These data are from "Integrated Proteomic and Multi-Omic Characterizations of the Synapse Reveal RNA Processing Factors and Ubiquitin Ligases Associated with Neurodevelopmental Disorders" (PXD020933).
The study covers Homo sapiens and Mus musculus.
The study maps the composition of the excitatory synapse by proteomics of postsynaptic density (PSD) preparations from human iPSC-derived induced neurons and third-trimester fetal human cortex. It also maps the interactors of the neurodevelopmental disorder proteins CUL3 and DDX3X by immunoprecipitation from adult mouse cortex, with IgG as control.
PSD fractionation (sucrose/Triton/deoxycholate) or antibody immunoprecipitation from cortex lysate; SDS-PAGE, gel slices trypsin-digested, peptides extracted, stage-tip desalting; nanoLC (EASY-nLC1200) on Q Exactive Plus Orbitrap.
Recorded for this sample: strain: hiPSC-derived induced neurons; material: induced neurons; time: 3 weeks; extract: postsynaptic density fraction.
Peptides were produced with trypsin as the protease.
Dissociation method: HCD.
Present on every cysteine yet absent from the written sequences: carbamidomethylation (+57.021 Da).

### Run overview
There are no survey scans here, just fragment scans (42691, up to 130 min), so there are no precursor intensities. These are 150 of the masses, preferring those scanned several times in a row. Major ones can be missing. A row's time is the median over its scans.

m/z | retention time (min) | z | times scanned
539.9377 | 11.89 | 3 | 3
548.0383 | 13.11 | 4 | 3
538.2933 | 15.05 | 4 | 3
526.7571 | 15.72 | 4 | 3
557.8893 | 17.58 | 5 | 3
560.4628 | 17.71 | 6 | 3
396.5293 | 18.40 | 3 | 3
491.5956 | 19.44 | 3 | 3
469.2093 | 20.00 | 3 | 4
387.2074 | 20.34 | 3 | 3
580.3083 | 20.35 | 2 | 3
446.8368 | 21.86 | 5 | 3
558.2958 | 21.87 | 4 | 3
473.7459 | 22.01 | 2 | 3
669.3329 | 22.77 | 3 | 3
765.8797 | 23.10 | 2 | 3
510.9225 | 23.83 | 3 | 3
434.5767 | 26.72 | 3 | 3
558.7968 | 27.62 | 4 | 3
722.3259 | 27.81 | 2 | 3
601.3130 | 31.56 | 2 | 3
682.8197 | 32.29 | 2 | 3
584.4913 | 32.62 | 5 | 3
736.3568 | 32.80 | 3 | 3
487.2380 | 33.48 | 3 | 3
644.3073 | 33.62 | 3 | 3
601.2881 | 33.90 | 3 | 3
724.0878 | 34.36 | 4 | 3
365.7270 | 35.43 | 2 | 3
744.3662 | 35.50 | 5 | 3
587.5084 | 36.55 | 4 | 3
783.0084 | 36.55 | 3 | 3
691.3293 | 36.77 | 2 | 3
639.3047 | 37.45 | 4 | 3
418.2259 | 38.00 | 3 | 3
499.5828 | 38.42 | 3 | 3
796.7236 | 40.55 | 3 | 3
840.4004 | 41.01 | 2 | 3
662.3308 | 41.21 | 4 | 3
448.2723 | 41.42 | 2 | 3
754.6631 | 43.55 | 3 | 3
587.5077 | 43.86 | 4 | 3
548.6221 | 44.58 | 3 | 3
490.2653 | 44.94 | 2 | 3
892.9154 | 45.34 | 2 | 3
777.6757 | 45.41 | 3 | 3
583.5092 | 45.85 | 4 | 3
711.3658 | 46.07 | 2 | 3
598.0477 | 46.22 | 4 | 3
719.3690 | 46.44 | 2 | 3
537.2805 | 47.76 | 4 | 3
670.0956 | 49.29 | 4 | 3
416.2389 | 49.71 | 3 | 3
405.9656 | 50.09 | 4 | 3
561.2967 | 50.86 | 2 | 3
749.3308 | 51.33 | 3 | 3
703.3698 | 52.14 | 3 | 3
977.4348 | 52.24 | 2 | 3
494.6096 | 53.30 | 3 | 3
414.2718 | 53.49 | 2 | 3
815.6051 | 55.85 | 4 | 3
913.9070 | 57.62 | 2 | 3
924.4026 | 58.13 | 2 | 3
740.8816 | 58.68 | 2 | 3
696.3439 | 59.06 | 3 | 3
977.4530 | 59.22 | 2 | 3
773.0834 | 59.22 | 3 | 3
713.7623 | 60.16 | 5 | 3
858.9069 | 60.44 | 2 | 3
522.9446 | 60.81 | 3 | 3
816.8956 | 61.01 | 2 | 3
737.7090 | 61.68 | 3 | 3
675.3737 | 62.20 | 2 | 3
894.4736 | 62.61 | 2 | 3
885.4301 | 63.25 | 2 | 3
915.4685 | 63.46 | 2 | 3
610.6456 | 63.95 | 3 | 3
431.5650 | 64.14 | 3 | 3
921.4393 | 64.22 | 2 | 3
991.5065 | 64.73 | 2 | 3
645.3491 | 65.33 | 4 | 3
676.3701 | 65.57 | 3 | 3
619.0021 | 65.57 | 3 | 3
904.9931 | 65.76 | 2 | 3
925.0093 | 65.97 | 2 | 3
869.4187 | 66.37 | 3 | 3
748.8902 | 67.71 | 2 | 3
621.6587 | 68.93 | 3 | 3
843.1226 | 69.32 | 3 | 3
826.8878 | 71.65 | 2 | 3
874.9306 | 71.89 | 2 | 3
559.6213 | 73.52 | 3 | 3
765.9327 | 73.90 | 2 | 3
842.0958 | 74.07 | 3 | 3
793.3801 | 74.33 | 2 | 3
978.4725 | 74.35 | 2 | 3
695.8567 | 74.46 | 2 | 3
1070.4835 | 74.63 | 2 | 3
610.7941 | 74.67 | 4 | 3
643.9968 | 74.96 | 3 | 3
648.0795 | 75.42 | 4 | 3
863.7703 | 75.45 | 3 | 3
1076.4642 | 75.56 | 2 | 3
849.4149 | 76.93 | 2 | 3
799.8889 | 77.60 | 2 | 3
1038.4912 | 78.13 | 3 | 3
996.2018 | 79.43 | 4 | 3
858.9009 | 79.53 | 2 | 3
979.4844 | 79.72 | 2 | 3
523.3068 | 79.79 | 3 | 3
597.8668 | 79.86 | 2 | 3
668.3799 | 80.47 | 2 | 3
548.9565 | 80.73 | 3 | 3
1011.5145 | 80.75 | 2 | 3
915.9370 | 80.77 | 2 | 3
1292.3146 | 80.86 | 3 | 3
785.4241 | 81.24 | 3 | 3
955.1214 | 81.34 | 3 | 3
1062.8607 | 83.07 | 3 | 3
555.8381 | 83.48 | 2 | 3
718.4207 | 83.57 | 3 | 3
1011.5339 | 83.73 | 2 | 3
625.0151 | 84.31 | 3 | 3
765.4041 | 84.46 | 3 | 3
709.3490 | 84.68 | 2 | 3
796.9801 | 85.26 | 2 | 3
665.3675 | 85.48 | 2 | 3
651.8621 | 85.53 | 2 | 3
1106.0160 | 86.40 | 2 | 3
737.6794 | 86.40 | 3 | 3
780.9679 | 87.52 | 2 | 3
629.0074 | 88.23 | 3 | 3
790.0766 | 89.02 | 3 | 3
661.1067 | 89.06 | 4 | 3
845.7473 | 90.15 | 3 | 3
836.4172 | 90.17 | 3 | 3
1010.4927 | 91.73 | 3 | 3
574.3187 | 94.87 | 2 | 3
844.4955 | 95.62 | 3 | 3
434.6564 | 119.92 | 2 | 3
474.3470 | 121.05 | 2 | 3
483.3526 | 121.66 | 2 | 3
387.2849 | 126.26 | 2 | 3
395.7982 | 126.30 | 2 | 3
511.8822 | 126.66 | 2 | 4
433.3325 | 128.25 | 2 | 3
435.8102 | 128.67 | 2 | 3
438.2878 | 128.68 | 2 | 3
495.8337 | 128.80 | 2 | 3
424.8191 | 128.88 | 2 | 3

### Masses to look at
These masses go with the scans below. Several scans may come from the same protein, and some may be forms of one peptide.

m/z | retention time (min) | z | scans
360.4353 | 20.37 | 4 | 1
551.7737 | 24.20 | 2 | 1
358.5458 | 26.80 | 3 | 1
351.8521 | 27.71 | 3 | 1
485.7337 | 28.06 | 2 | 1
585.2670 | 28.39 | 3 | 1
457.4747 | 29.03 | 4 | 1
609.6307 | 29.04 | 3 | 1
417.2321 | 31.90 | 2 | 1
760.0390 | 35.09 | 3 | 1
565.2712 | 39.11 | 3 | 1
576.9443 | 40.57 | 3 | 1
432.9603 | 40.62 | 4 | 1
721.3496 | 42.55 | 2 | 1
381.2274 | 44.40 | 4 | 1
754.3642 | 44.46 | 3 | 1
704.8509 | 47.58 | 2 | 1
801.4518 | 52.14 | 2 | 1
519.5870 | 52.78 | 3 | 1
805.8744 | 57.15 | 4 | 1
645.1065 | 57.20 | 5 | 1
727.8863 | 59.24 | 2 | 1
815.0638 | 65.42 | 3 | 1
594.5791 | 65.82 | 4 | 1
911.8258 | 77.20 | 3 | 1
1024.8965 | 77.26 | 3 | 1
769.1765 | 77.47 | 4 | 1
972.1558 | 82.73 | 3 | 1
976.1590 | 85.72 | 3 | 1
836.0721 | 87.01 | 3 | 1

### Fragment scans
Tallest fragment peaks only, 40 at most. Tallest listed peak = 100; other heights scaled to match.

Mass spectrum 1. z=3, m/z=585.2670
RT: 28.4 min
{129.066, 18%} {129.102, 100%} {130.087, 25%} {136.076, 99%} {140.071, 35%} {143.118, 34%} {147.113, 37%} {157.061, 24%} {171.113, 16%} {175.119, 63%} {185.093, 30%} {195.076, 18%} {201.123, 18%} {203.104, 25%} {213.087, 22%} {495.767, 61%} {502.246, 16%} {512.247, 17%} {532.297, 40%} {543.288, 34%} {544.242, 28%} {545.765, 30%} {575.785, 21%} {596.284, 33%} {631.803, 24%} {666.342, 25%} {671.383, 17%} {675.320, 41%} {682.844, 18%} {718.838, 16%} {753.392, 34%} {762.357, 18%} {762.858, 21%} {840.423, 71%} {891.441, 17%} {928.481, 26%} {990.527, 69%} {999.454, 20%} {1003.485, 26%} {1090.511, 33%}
Candidate: ETSSSATSYSSEFSKR
Probability correct: 99%
Other contenders: n/a
Assigned peaks:
136.076 → immonium Y
840.423 → y7
175.119 → y1
675.320 → y12²⁺
753.392 → y6
596.284 → y10²⁺
1090.511 → y9
545.765 → y9²⁺
1003.485 → y8
203.104 → a2
631.803 → y11²⁺
213.087 → b2-H2O
762.858 → y14²⁺+i
762.357 → y14²⁺
502.246 → y8²⁺
718.838 → y13²⁺

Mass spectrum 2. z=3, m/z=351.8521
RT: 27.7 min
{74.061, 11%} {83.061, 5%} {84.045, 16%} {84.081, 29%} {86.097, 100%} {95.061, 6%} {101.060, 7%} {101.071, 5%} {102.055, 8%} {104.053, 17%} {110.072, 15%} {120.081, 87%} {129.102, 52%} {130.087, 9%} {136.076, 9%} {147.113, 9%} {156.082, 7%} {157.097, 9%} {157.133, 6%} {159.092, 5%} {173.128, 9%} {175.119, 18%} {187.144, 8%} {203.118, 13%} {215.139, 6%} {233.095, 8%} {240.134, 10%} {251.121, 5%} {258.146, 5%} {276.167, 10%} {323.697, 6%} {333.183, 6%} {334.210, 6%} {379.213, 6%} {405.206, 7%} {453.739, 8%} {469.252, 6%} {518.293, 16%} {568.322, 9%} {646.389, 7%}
Candidate: FMEKLETR
Probability correct: 99%
Other contenders: n/a
Assigned peaks:
86.097 → immonium L/I
120.081 → immonium F
84.081 → immonium K-NH3
175.119 → y1
104.053 → immonium M
84.045 → immonium E-H2O
518.293 → y4
74.061 → immonium T
276.167 → y2
240.134 → internal EK-H2O
102.055 → immonium E
453.739 → y7²⁺
646.389 → y5
405.206 → y3
323.697 → y5²⁺
379.213 → y6-H2O²⁺
258.146 → internal EK
251.121 → a2

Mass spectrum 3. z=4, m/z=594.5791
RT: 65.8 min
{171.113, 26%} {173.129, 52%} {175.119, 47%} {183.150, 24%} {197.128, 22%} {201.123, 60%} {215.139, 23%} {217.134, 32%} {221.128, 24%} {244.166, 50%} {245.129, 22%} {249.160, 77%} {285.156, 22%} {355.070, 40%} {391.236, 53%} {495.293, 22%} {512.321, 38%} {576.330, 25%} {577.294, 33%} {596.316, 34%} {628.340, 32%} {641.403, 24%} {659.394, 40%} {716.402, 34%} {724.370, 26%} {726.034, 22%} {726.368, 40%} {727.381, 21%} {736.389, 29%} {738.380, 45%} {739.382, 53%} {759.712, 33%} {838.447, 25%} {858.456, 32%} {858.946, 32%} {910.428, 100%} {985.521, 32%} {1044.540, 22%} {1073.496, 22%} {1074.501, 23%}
Candidate: KVVGQFPFQDIELEKQPFPK isolated at M+1
Probability correct: 90%
Other contenders: n/a
Assigned peaks:
391.236 → y3
244.166 → y2
659.394 → b6
512.321 → b5
858.456 → y14²⁺
736.389 → y12²⁺
285.156 → internal VGQ
495.293 → b5-NH3
727.381 → y12-H2O²⁺

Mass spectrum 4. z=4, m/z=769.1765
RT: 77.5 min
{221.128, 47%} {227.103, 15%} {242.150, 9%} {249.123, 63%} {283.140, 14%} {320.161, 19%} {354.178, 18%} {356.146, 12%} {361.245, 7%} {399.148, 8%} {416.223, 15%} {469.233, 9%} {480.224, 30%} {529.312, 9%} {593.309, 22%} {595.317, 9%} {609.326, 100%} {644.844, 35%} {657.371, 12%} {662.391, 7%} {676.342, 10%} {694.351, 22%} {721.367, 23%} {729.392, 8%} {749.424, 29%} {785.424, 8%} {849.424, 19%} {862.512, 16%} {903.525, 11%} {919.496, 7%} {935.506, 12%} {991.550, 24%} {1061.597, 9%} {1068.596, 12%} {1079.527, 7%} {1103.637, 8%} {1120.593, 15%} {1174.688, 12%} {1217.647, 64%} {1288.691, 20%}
Candidate: GAIPGQAPGSVPGPGLVKDSPLLLQQISAM(ox)R isolated at M+3
Probability correct: 90%
Other contenders: n/a
Assigned peaks:
480.224 → y4
721.367 → y6
593.309 → y5
849.424 → y7
416.223 → y4-CH4SO
657.371 → y6-CH4SO
1068.596 → y20²⁺
242.150 → b3
529.312 → y5-CH4SO
595.317 → b7
785.424 → y7-CH4SO

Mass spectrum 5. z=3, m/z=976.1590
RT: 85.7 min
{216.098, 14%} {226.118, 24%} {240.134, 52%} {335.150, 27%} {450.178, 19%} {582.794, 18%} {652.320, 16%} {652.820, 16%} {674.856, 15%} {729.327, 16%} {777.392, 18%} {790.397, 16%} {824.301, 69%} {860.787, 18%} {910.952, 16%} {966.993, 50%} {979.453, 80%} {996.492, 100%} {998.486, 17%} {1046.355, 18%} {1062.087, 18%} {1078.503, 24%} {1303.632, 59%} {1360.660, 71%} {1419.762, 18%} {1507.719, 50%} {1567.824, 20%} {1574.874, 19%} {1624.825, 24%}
Candidate: RMPGTDAPGIPAALAFGPQVSDTLLDCR
Probability correct: 90%
Other contenders: n/a
Assigned peaks:
996.492 → b10
979.453 → y8
1360.660 → y12
1303.632 → y11
240.134 → internal PAA
1507.719 → y13
335.150 → y2
226.118 → internal PQ
450.178 → y3
582.794 → b12²⁺
777.392 → y6
652.820 → y11²⁺+i
729.327 → b7
652.320 → y11²⁺
674.856 → b14²⁺

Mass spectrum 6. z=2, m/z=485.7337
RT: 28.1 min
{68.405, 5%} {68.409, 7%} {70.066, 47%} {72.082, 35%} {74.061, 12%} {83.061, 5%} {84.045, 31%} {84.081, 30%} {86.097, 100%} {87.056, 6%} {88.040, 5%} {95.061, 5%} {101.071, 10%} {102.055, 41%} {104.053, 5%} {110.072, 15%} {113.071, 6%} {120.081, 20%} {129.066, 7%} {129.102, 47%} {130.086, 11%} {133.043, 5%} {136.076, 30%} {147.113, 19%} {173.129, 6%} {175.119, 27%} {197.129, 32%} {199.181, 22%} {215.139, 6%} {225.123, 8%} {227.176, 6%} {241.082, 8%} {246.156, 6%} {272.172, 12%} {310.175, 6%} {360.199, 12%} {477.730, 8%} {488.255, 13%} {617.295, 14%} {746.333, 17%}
Candidate: (pyro)-QLEEQNAR
Probability correct: 99%
Other contenders: n/a
Assigned peaks:
86.097 → immonium L/I
102.055 → immonium E
197.129 → a2
84.045 → a1
175.119 → y1
617.295 → y5
488.255 → y4
360.199 → y3
101.071 → immonium Q
225.123 → b2
87.056 → immonium N
246.156 → y2

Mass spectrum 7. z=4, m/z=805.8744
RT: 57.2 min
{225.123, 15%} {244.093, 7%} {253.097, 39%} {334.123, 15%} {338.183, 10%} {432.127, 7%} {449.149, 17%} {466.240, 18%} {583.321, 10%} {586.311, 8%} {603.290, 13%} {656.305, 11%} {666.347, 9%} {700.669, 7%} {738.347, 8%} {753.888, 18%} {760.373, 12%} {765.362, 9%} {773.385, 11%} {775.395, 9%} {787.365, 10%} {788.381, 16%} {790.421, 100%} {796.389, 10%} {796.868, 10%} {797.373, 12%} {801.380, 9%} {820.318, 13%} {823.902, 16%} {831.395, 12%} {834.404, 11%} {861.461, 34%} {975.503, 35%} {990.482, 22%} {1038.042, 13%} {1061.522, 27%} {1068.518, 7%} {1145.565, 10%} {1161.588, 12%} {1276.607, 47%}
Candidate: no reliable match

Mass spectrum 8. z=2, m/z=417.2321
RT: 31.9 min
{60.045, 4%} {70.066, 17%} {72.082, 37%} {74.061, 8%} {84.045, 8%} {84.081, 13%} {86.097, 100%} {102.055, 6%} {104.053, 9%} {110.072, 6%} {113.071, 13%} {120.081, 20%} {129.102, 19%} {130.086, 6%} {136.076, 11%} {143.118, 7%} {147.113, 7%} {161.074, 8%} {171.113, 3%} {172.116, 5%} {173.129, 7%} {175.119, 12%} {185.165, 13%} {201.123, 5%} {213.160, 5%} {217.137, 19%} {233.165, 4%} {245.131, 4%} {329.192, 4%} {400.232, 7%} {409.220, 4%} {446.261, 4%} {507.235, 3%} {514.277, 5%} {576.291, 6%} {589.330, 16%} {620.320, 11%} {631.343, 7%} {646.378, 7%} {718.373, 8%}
Candidate: MIVEVSR
Probability correct: 65%
Other contenders: something unlisted 35%
Assigned peaks:
86.097 → immonium L/I
72.082 → immonium V
217.137 → a2
589.330 → y5
185.165 → internal IV-CO
175.119 → y1
104.053 → immonium M
84.045 → immonium E-H2O
102.055 → immonium E
213.160 → internal IV
60.045 → immonium S
245.131 → b2

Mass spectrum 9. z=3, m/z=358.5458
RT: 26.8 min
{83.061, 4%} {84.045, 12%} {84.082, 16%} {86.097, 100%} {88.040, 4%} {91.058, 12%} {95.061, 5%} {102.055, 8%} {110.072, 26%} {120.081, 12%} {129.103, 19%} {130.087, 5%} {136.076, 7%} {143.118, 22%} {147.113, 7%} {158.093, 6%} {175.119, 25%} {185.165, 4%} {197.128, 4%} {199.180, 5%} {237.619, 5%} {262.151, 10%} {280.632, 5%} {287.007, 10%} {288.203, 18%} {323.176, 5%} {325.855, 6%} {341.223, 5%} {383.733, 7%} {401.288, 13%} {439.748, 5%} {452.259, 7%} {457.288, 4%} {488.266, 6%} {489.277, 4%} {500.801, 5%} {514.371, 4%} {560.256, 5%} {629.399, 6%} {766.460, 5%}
Candidate: GLHHDLLLR
Probability correct: 99%
Other contenders: n/a
Assigned peaks:
86.097 → immonium L/I
110.072 → immonium H
175.119 → y1
143.118 → a2
288.203 → y2
401.288 → y3
383.733 → y6²⁺
452.259 → y7²⁺
629.399 → y5
158.093 → y1-NH3
560.256 → b5
766.460 → y6
280.632 → b5²⁺
514.371 → y4
88.040 → immonium D

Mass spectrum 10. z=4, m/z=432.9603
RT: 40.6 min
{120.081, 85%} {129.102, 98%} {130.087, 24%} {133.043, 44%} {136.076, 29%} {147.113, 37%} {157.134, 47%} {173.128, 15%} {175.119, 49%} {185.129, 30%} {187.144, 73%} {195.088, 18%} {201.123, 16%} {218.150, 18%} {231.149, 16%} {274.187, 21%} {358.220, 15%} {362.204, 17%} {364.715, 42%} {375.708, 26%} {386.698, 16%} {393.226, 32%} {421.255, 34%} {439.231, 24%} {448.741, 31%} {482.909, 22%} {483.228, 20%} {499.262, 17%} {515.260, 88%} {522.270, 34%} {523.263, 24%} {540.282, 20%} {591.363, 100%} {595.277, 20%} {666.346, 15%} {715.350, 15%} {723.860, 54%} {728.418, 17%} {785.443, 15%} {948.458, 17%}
Candidate: KYFTCDEGHGIFVR
Probability correct: 99%
Other contenders: n/a
Assigned peaks:
591.363 → y5
515.260 → y9²⁺
120.081 → immonium F
175.119 → y1
133.043 → immonium C(cam)
364.715 → y6²⁺
522.270 → b4-H2O
421.255 → y3
393.226 → y7²⁺
448.741 → y8-H2O²⁺
136.076 → immonium Y
439.231 → b3
274.187 → y2
540.282 → b4
595.277 → y10²⁺
195.088 → internal GH
728.418 → y6
785.443 → y7

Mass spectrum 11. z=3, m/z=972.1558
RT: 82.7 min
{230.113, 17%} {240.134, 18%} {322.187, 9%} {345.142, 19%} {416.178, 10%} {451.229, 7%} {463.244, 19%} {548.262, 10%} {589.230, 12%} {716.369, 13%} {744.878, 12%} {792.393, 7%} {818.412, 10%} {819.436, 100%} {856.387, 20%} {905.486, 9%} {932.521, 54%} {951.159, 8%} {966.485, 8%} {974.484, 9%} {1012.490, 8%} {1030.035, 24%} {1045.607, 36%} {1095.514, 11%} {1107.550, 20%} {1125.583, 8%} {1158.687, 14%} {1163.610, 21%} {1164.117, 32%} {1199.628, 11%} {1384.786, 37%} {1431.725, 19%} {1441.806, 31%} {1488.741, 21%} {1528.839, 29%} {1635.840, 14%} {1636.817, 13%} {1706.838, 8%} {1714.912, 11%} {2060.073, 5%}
Candidate: M(ox)PGTDAPGIPAALAFGPQVSDTLLDCRK
Probability correct: 90%
Other contenders: n/a
Assigned peaks:
1164.117 → y22²⁺+i
1030.035 → y19²⁺
1488.741 → y13
1163.610 → y22²⁺
856.387 → b9
1107.550 → y9
463.244 → y3
1431.725 → y12
240.134 → internal PAA
716.369 → y12²⁺
589.230 → b6
744.878 → y13²⁺
1095.514 → b12
818.412 → y14²⁺
905.486 → y7
966.485 → precursor-NH3³⁺
1706.838 → y15
792.393 → b9-CH4SO
Probable co-eluting peptide: TQDASGPELILPASIEFR/2 at m/z 972.50, with b2 230.113, y2 322.187, b3 345.142, b4 416.178, y3 451.229, y7 819.436, y8 932.521, b10 1012.490, y9 1045.607, b11 1125.583, y10 1158.687, y12 1384.786, y13 1441.806, y14 1528.839, y16 1714.912

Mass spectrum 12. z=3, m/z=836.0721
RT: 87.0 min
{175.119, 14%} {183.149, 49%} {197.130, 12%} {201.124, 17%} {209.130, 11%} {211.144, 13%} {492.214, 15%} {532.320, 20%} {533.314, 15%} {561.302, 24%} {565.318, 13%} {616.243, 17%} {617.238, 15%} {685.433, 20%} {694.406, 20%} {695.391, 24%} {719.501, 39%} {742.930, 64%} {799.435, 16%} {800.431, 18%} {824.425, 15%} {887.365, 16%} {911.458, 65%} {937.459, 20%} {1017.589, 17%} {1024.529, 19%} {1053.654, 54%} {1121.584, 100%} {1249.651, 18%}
Candidate: NTFEVFPM(ox)TSSGAPISEYPFIR
Probability correct: 90%
Other contenders: n/a
Assigned peaks:
1121.584 → y9
911.458 → y7
183.149 → internal PI-CO
695.391 → y5
561.302 → y9²⁺
532.320 → y4
1024.529 → y8
1249.651 → y11
201.124 → internal IS
492.214 → b4
824.425 → y6
175.119 → y1
211.144 → internal PI

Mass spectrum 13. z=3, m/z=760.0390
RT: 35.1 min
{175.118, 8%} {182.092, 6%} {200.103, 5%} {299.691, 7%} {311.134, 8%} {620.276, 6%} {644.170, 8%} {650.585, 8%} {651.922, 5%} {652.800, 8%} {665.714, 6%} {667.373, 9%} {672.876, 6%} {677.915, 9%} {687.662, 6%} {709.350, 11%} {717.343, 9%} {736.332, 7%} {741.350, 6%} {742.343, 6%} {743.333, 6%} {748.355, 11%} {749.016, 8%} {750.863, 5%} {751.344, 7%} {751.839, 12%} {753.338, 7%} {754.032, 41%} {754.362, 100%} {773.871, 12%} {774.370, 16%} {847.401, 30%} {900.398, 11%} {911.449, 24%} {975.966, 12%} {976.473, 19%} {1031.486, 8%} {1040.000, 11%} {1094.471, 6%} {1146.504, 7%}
Candidate: QAQEKFELSENCSERPGLR
Probability correct: 99%
Other contenders: n/a
Assigned peaks:
754.362 → precursor-NH3³⁺
754.032 → precursor-H2O³⁺
847.401 → y14²⁺
911.449 → y15²⁺
976.473 → y16²⁺+i
774.370 → y13²⁺+i
975.966 → y16²⁺
773.871 → y13²⁺
709.350 → y12²⁺
1040.000 → y17²⁺
717.343 → y18³⁺
311.134 → b3-NH3
652.800 → b11²⁺
175.118 → y1
1031.486 → y17-NH3²⁺
299.691 → y5²⁺
182.092 → b2-H2O
200.103 → b2

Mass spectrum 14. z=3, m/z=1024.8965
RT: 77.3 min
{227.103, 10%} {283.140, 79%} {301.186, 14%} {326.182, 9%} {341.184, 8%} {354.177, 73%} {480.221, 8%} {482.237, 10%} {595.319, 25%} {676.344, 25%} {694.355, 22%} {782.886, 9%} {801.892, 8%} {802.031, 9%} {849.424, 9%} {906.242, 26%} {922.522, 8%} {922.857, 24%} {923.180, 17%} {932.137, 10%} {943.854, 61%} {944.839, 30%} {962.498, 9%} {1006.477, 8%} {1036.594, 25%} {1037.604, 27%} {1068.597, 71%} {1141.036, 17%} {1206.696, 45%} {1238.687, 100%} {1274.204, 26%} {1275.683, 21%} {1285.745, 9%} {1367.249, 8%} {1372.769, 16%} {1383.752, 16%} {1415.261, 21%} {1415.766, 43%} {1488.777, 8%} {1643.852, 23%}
Candidate: GAIPGQAPGSVPGPGLVKDSPLLLQQISAM(ox)R isolated at M+2
Probability correct: 90%
Other contenders: n/a
Assigned peaks:
1238.687 → y24²⁺
283.140 → internal PGQ
354.177 → internal PGQA
1068.597 → y20²⁺
943.854 → y28³⁺
1415.766 → y28²⁺+i
1274.204 → y25²⁺
1036.594 → y20-CH4SO²⁺
595.319 → b7
1415.261 → y28²⁺
1372.769 → y12
962.498 → y8
1285.745 → y11
849.424 → y7
480.221 → y4
341.184 → internal PGSV

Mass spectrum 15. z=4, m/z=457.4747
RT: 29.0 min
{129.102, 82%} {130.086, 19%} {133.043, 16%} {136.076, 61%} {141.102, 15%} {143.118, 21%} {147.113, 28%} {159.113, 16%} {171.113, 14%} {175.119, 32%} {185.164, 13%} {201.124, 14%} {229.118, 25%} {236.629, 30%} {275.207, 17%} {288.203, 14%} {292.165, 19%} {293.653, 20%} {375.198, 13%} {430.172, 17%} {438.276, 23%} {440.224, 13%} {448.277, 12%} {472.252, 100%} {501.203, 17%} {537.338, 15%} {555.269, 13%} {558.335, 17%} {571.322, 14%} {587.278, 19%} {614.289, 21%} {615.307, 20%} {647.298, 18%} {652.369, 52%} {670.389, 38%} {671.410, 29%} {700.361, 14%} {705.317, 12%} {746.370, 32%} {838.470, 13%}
Candidate: YEHALSQCSVDVYKK
Probability correct: 99%
Other contenders: n/a
Assigned peaks:
129.102 → y1-H2O
136.076 → immonium Y
652.369 → y5
147.113 → y1
438.276 → y3
614.289 → b5
130.086 → y1-NH3
501.203 → b4
275.207 → y2
430.172 → b3
133.043 → immonium C(cam)
537.338 → y4
838.470 → y7
555.269 → y14³⁺

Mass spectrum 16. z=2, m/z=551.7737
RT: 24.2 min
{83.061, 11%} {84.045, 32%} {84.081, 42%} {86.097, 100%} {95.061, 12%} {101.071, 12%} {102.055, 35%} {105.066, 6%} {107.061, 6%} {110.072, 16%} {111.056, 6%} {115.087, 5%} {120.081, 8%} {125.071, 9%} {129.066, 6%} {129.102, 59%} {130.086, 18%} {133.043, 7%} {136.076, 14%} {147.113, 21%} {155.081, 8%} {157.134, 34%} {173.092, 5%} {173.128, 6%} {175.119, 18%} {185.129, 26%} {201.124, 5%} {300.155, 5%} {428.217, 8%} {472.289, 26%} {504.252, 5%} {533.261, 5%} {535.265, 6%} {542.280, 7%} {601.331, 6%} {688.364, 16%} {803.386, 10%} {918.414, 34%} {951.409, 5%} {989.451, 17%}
Candidate: LADDSEPTVR
Probability correct: 99%
Other contenders: n/a
Assigned peaks:
86.097 → immonium L/I
102.055 → immonium E
918.414 → y8
157.134 → a2
84.045 → immonium E-H2O
472.289 → y4
185.129 → b2
175.119 → y1
989.451 → y9
688.364 → y6
803.386 → y7
601.331 → y5
173.128 → internal TV-CO
201.124 → internal TV
300.155 → b3

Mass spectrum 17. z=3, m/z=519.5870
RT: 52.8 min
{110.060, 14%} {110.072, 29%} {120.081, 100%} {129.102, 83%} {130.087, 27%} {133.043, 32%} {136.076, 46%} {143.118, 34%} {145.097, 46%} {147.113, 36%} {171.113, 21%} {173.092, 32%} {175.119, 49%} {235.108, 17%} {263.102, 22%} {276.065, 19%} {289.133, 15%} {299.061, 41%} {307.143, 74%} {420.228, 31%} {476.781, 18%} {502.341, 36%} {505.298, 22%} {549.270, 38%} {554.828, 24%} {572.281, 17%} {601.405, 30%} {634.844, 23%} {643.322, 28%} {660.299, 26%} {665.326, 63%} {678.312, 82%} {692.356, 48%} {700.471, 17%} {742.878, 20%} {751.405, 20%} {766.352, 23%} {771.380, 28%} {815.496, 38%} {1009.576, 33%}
Candidate: FKGFNDGLEELCK
Probability correct: 99%
Other contenders: n/a
Assigned peaks:
120.081 → immonium F
129.102 → y1-H2O
678.312 → y5
307.143 → y2
549.270 → y4
147.113 → y1
133.043 → immonium C(cam)
420.228 → y3
130.087 → y1-NH3
660.299 → y5-H2O
766.352 → b7
289.133 → y2-H2O
Probable co-eluting peptide: ATDCVGHDVVTLLR/3 at m/z 519.27, with b2 173.092, y1 175.119, y5 601.405, y6 700.471, y7 815.496, y9 1009.576

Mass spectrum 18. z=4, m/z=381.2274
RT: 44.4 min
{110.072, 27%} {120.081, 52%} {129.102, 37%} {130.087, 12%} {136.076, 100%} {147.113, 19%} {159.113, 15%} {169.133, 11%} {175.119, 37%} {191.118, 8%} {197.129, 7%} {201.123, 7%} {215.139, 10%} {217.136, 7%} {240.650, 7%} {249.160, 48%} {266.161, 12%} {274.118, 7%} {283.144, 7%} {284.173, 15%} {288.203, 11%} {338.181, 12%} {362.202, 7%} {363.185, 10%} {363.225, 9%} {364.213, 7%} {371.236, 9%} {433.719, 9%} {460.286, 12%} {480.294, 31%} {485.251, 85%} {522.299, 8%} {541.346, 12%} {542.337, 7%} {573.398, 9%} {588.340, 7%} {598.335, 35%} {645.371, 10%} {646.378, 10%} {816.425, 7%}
Candidate: LMKLENSIIPVHK
Probability correct: 90%
Other contenders: n/a
Assigned peaks:
129.102 → y1-H2O
480.294 → y4
110.072 → immonium H
147.113 → y1
284.173 → y2
130.087 → y1-NH3
266.161 → y2-H2O
240.650 → y4²⁺
816.425 → b7
217.136 → a2

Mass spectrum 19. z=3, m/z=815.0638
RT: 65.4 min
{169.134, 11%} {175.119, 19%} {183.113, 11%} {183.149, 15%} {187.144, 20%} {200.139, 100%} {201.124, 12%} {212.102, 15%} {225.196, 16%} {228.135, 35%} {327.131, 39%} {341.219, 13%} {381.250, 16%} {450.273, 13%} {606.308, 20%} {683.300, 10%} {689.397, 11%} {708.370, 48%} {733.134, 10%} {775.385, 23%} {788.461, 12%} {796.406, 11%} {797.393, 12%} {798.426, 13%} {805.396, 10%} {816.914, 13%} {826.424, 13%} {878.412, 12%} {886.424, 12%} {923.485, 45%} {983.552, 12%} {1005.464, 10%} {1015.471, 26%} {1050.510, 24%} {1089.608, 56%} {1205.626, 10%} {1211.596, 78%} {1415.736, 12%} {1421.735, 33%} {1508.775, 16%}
Candidate: NILDSDNYSPIPVTSEEMYKK
Probability correct: 90%
Other contenders: n/a
Assigned peaks:
200.139 → a2
1211.596 → y10
228.135 → b2
1421.735 → y12
1015.471 → y8
606.308 → y10²⁺
1508.775 → y13
341.219 → b3

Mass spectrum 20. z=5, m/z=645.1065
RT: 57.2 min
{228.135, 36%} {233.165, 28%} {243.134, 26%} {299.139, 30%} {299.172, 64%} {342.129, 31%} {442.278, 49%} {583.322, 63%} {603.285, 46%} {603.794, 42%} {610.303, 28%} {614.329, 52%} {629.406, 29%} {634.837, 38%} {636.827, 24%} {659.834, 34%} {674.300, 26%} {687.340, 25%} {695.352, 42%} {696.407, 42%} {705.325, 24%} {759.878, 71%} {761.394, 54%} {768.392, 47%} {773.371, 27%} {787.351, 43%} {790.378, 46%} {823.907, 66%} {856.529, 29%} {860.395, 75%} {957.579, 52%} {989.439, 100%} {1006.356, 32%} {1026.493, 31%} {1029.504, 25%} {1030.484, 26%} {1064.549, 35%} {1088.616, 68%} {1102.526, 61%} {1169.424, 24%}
Candidate: YYQHLYSIHLAEQPEDCTM(ox)QLADHIK isolated at M+2
Probability correct: 90%
Other contenders: n/a
Assigned peaks:
759.878 → b12²⁺
823.907 → b13²⁺
583.322 → y5
603.285 → b9²⁺
787.351 → y13²⁺
695.352 → b11²⁺
696.407 → y6
659.834 → b10²⁺
342.129 → internal PED
299.139 → a2
674.300 → y11²⁺
705.325 → b5

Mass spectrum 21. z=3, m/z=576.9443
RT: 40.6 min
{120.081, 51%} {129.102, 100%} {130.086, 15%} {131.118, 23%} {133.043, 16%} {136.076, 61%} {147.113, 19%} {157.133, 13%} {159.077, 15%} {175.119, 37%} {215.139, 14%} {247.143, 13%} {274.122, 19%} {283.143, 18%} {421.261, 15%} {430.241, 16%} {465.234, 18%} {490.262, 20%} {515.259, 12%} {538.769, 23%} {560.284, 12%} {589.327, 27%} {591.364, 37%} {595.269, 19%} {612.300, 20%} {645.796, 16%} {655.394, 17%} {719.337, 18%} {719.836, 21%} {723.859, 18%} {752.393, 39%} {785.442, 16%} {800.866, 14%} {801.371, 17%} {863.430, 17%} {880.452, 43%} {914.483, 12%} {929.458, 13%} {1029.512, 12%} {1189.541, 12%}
The same neutral mass as scan 10, at another charge and at about the same time. Shared peaks include that scan's y1, y3, y5, y7, y9²⁺ and y10²⁺.
Candidate: KYFTCDEGHGIFVR
Probability correct: 99%
Other contenders: n/a
Assigned peaks:
136.076 → immonium Y
120.081 → immonium F
591.364 → y5
175.119 → y1
719.836 → y12²⁺+i
595.269 → y10²⁺
719.337 → y12²⁺
801.371 → y13²⁺+i
645.796 → y11²⁺
785.442 → y7
133.043 → immonium C(cam)
421.261 → y3
800.866 → y13²⁺
515.259 → y9²⁺
1189.541 → y10
914.483 → y8
1029.512 → y9

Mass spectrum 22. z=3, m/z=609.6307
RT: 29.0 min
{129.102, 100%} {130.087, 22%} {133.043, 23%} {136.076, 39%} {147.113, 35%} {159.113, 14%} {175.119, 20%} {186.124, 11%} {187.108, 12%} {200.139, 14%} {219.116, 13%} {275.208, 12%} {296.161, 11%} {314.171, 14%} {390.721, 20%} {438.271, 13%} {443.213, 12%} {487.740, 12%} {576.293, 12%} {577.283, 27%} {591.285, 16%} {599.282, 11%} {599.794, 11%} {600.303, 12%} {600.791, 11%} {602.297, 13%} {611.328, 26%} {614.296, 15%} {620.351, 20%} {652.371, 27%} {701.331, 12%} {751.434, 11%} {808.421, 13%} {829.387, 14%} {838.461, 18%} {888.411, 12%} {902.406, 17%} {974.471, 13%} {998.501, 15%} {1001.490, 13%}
Same neutral mass as scan 15, at another charge and at about the same time. Shared peaks include that scan's b5, y1, y2, y3, y5 and y7.
Candidate: YEHALSQCSVDVYKK
Probability correct: 99%
Other contenders: n/a
Assigned peaks:
129.102 → y1-H2O
136.076 → immonium Y
147.113 → y1
652.371 → y5
133.043 → immonium C(cam)
130.087 → y1-NH3
838.461 → y7
998.501 → y8
614.296 → b5
314.171 → internal VDV
829.387 → b7
438.271 → y3
275.208 → y2
701.331 → b6
751.434 → y6

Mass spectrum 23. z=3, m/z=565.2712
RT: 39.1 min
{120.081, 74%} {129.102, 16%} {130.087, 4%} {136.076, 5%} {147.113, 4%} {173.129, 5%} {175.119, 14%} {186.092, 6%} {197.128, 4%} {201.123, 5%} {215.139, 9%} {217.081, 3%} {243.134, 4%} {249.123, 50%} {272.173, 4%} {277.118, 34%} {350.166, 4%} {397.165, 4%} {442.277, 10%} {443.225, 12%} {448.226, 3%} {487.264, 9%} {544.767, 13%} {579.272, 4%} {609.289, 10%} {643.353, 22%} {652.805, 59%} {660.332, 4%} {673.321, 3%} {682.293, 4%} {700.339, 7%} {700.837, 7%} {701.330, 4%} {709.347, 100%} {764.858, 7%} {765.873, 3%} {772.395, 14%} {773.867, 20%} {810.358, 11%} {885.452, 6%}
Relative to scan 13, the neutral mass is about 584.30 Da lighter. Recurring here: scan 13's y1, y12²⁺ and y13²⁺.
Candidate: FELSENCSERPGLR
Probability correct: 99%
Other contenders: n/a
Assigned peaks:
709.347 → y12²⁺
120.081 → immonium F
652.805 → y11²⁺
249.123 → a2
277.118 → b2
773.867 → y13²⁺
175.119 → y1
544.767 → y9²⁺
609.289 → y10²⁺
442.277 → y4
215.139 → internal EL-CO
700.837 → y12-NH3²⁺
764.858 → y13-H2O²⁺
700.339 → y12-H2O²⁺
173.129 → internal LS-CO
201.123 → internal LS
243.134 → internal EL
217.081 → internal SE
Probable co-eluting peptide: VCHLGDQLEGVNTPR/3 at m/z 565.61, with y2 272.173, b3 397.165, y4 487.264, y6 643.353, b6 682.293, y7 772.395, b7 810.358

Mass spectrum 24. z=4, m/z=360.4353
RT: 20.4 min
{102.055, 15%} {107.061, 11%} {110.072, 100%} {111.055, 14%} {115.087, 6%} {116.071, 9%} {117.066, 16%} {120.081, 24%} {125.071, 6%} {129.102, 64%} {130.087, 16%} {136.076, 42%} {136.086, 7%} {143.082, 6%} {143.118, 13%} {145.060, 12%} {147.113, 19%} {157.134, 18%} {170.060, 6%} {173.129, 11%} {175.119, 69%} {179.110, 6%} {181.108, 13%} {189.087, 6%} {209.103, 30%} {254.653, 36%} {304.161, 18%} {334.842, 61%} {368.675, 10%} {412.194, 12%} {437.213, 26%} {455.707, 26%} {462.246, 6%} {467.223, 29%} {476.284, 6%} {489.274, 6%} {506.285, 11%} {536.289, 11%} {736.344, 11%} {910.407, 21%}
Candidate: HALDIREHYER
Probability correct: 99%
Other contenders: n/a
Assigned peaks:
110.072 → immonium H
175.119 → y1
334.842 → y7³⁺
136.076 → immonium Y
209.103 → b2
467.223 → y3
437.213 → b4
304.161 → y2
102.055 → immonium E
181.108 → a2

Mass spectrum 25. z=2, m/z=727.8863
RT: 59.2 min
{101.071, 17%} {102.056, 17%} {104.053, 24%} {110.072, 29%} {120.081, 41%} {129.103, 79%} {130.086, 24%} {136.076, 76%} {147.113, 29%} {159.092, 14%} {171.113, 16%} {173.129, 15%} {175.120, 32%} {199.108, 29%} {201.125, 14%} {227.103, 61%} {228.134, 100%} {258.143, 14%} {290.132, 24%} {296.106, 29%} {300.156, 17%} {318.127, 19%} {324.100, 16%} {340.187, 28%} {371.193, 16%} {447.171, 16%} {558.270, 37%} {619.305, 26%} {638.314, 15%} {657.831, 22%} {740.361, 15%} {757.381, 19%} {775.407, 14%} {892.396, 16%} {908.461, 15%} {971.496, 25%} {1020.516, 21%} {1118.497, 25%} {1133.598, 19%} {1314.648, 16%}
Candidate: LDAALSGVGLPGCPK
Probability correct: 90%
Other contenders: n/a
Assigned peaks:
129.103 → y1-H2O
558.270 → y5
147.113 → y1
971.496 → y10
130.086 → y1-NH3
300.156 → b3
371.193 → b4
201.125 → a2

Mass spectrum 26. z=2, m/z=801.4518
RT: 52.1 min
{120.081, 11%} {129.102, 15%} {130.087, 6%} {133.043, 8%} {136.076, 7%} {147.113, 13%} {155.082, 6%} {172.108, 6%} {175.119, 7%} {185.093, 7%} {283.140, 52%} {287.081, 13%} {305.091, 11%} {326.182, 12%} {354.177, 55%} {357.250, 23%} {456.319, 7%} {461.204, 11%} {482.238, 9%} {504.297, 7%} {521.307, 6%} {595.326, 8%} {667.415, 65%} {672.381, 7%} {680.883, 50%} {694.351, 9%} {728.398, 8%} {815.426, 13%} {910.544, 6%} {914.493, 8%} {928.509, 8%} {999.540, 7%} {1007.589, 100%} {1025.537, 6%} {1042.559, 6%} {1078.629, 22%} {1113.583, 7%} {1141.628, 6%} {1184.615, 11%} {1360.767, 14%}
Candidate: GAIPGQAPGSVPGPGLVK
Probability correct: 90%
Other contenders: n/a
Assigned peaks:
1007.589 → y11
667.415 → y7
354.177 → internal PGQA
283.140 → internal PGQ
680.883 → y15²⁺
1078.629 → y12
129.102 → y1-H2O
1360.767 → y15
147.113 → y1
595.326 → b7
504.297 → y11²⁺
155.082 → internal PG
130.087 → y1-NH3
910.544 → y10
521.307 → internal PGPGLV

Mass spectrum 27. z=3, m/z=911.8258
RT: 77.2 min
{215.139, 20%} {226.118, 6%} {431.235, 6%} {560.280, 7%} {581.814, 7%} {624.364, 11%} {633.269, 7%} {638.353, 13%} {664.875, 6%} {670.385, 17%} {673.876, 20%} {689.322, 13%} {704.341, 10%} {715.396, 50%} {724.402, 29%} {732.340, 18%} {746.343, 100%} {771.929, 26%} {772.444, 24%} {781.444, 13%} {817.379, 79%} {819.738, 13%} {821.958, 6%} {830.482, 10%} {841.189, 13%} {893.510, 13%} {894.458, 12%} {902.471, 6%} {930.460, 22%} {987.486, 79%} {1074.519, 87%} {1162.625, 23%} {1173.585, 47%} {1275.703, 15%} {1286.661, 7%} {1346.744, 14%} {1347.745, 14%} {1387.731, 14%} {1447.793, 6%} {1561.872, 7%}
Candidate: TIEGLRGPPPSGIATLVSGIAGEEQQR
Probability correct: 99%
Other contenders: n/a
Assigned peaks:
746.343 → y6
1074.519 → y10
817.379 → y7
987.486 → y9
715.396 → b15-H2O²⁺
1173.585 → y11
724.402 → b15²⁺
771.929 → b16-H2O²⁺
1162.625 → b12
930.460 → y8
215.139 → b2
673.876 → b14²⁺
670.385 → b6
1275.703 → b13
1347.745 → b14+i
1387.731 → y13
1346.744 → b14
638.353 → b13²⁺
689.322 → y5
830.482 → b17²⁺
1286.661 → y12
560.280 → y4
581.814 → b12²⁺
431.235 → y3
1447.793 → b15
664.875 → b14-H2O²⁺
821.958 → b17-NH3²⁺

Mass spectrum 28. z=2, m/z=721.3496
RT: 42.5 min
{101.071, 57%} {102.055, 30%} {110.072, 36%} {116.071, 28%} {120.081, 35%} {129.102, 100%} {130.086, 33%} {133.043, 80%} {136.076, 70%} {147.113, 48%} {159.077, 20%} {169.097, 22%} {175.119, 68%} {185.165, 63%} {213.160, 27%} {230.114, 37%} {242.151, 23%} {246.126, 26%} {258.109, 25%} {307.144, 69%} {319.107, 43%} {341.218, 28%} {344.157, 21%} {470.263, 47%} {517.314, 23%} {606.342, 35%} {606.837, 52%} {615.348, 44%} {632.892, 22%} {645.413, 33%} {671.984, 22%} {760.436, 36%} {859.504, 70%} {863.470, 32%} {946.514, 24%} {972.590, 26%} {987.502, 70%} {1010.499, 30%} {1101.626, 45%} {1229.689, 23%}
Candidate: SACLM(ox)TTQLICK
Probability correct: 99%
Other contenders: n/a
Assigned peaks:
129.102 → y1-H2O
133.043 → immonium C(cam)
307.144 → y2
101.071 → immonium Q
147.113 → y1
319.107 → b3
130.086 → y1-NH3
863.470 → y7
1010.499 → y8
159.077 → b2

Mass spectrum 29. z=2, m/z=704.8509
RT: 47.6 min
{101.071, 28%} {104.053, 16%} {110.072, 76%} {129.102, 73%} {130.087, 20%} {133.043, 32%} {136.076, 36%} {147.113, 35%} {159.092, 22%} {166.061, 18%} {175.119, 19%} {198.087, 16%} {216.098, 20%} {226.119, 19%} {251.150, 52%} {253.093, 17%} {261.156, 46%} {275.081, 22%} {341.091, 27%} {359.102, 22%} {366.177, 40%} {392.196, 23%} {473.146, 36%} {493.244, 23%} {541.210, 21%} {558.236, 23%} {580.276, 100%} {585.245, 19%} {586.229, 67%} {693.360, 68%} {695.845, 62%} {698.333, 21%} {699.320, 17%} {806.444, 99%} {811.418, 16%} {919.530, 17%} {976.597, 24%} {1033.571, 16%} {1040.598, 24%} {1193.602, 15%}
Candidate: QSCNILISTMNK
Probability correct: 99%
Other contenders: n/a
Assigned peaks:
580.276 → y5
806.444 → y7
129.102 → y1-H2O
693.360 → y6
586.229 → b5-NH3
695.845 → precursor-H2O²⁺
261.156 → y2
473.146 → b4-NH3
147.113 → y1
133.043 → immonium C(cam)
101.071 → a1
493.244 → y4
392.196 → y3
359.102 → b3-NH3
275.081 → internal CN
698.333 → b6-H2O
130.087 → y1-NH3
216.098 → b2
585.245 → b5-H2O
699.320 → b6-NH3
919.530 → y8
811.418 → b7-H2O
104.053 → immonium M
198.087 → b2-H2O
1033.571 → y9
1193.602 → y10

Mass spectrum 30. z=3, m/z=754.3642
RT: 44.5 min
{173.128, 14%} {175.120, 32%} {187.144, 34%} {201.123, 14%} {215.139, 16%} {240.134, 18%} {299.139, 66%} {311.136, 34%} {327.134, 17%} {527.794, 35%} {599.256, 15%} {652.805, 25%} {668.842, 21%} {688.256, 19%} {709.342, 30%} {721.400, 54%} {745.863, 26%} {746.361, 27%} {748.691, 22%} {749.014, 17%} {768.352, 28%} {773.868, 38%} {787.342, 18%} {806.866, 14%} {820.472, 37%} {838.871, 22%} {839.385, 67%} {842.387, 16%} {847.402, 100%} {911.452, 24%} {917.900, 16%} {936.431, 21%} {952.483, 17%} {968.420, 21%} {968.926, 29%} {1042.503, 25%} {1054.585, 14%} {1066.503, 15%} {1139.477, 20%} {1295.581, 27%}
Compared with scan 13, this peptide measures about 17.02 Da lighter. Shared peaks include that scan's y1, y12²⁺, y13²⁺, y14²⁺ and y15²⁺.
Candidate: (pyro)-QAQEKFELSENCSERPGLR
Probability correct: 90%
Other contenders: n/a
Assigned peaks:
847.402 → y14²⁺
773.868 → y13²⁺
311.136 → b3
175.120 → y1
709.342 → y12²⁺
652.805 → y11²⁺
911.452 → y15²⁺

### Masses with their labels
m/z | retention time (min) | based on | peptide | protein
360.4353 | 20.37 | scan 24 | HALDIREHYER | MAP3K12 (or a close relative)
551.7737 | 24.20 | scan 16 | LADDSEPTVR | PPP4R1
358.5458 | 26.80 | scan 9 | GLHHDLLLR | MAP3K12
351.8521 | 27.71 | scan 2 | FMEKLETR | EXOC6B
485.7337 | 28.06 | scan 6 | (pyro)-QLEEQNAR | DCTN1
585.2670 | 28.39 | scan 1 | ETSSSATSYSSEFSKR | EXOC7
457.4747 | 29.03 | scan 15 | YEHALSQCSVDVYKK | DCTN1
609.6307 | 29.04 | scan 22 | YEHALSQCSVDVYKK | DCTN1
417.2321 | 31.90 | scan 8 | MIVEVSR (uncertain) | DIP2C, if the peptide is right
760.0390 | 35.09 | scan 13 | QAQEKFELSENCSERPGLR | DCTN1
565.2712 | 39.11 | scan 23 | FELSENCSERPGLR | DCTN1
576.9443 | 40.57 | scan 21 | KYFTCDEGHGIFVR | DCTN1
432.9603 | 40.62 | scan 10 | KYFTCDEGHGIFVR | DCTN1
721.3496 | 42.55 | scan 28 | SACLM(ox)TTQLICK | DIP2C
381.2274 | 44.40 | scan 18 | LMKLENSIIPVHK | EXOC7
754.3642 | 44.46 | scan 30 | (pyro)-QAQEKFELSENCSERPGLR | DCTN1
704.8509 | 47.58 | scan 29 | QSCNILISTMNK | DCTN1
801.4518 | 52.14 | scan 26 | GAIPGQAPGSVPGPGLVK | DCTN1
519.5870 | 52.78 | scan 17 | FKGFNDGLEELCK | EXOC7
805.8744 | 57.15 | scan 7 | unlabelled | -
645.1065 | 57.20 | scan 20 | YYQHLYSIHLAEQPEDCTM(ox)QLADHIK isolated at M+2 | DCTN1
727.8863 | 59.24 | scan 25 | LDAALSGVGLPGCPK | MAP3K12
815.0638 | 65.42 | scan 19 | NILDSDNYSPIPVTSEEMYKK | EXOC6B
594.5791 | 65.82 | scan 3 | KVVGQFPFQDIELEKQPFPK isolated at M+1 | EXOC6B
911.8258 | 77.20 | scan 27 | TIEGLRGPPPSGIATLVSGIAGEEQQR | DCTN1
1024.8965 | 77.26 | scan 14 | GAIPGQAPGSVPGPGLVKDSPLLLQQISAM(ox)R isolated at M+2 | DCTN1
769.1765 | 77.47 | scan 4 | GAIPGQAPGSVPGPGLVKDSPLLLQQISAM(ox)R isolated at M+3 | DCTN1
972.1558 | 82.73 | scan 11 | M(ox)PGTDAPGIPAALAFGPQVSDTLLDCRK | DCTN1
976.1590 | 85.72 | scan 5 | RMPGTDAPGIPAALAFGPQVSDTLLDCR | DCTN1
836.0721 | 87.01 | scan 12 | NTFEVFPM(ox)TSSGAPISEYPFIR | DIP2C

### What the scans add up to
- Scans 1, 17 and 18: 3 peptides of Exocyst complex component 7 (EXOC7, Q9UPT5). These scans cover residues 53-65, 528-543 and 656-668 of its 735 residues.
- Scans 2, 3 and 19: 3 peptides of Exocyst complex component 6B (EXOC6B, Q9Y2D4). These scans cover residues 49-56 and 447-486 of its 811 residues.
- Scans 4, 5, 6, 10, 11, 13, 14, 15, 20, 21, 22, 23, 26, 27, 29 and 30: 12 peptides of Dynactin subunit 1 (DCTN1, Q14203). These scans cover residues 77-90, 362-369, 625-643, 670-684, 726-751, 804-832, 891-902 and 1044-1101 of its 1278 residues.
- Scans 9, 24 and 25: 3 peptides of Mitogen-activated protein kinase kinase kinase 12 (MAP3K12, Q12852). These scans cover residues 421-431, 518-532 and 596-604 of its 859 residues. 1 of the peptides could also come from a close relative.
- Scans 12 and 28: 2 peptides of Disco-interacting protein 2 homolog C (DIP2C, Q9Y2E4). These scans cover residues 753-774 and 1081-1092 of its 1556 residues. Scan 8 may belong here too.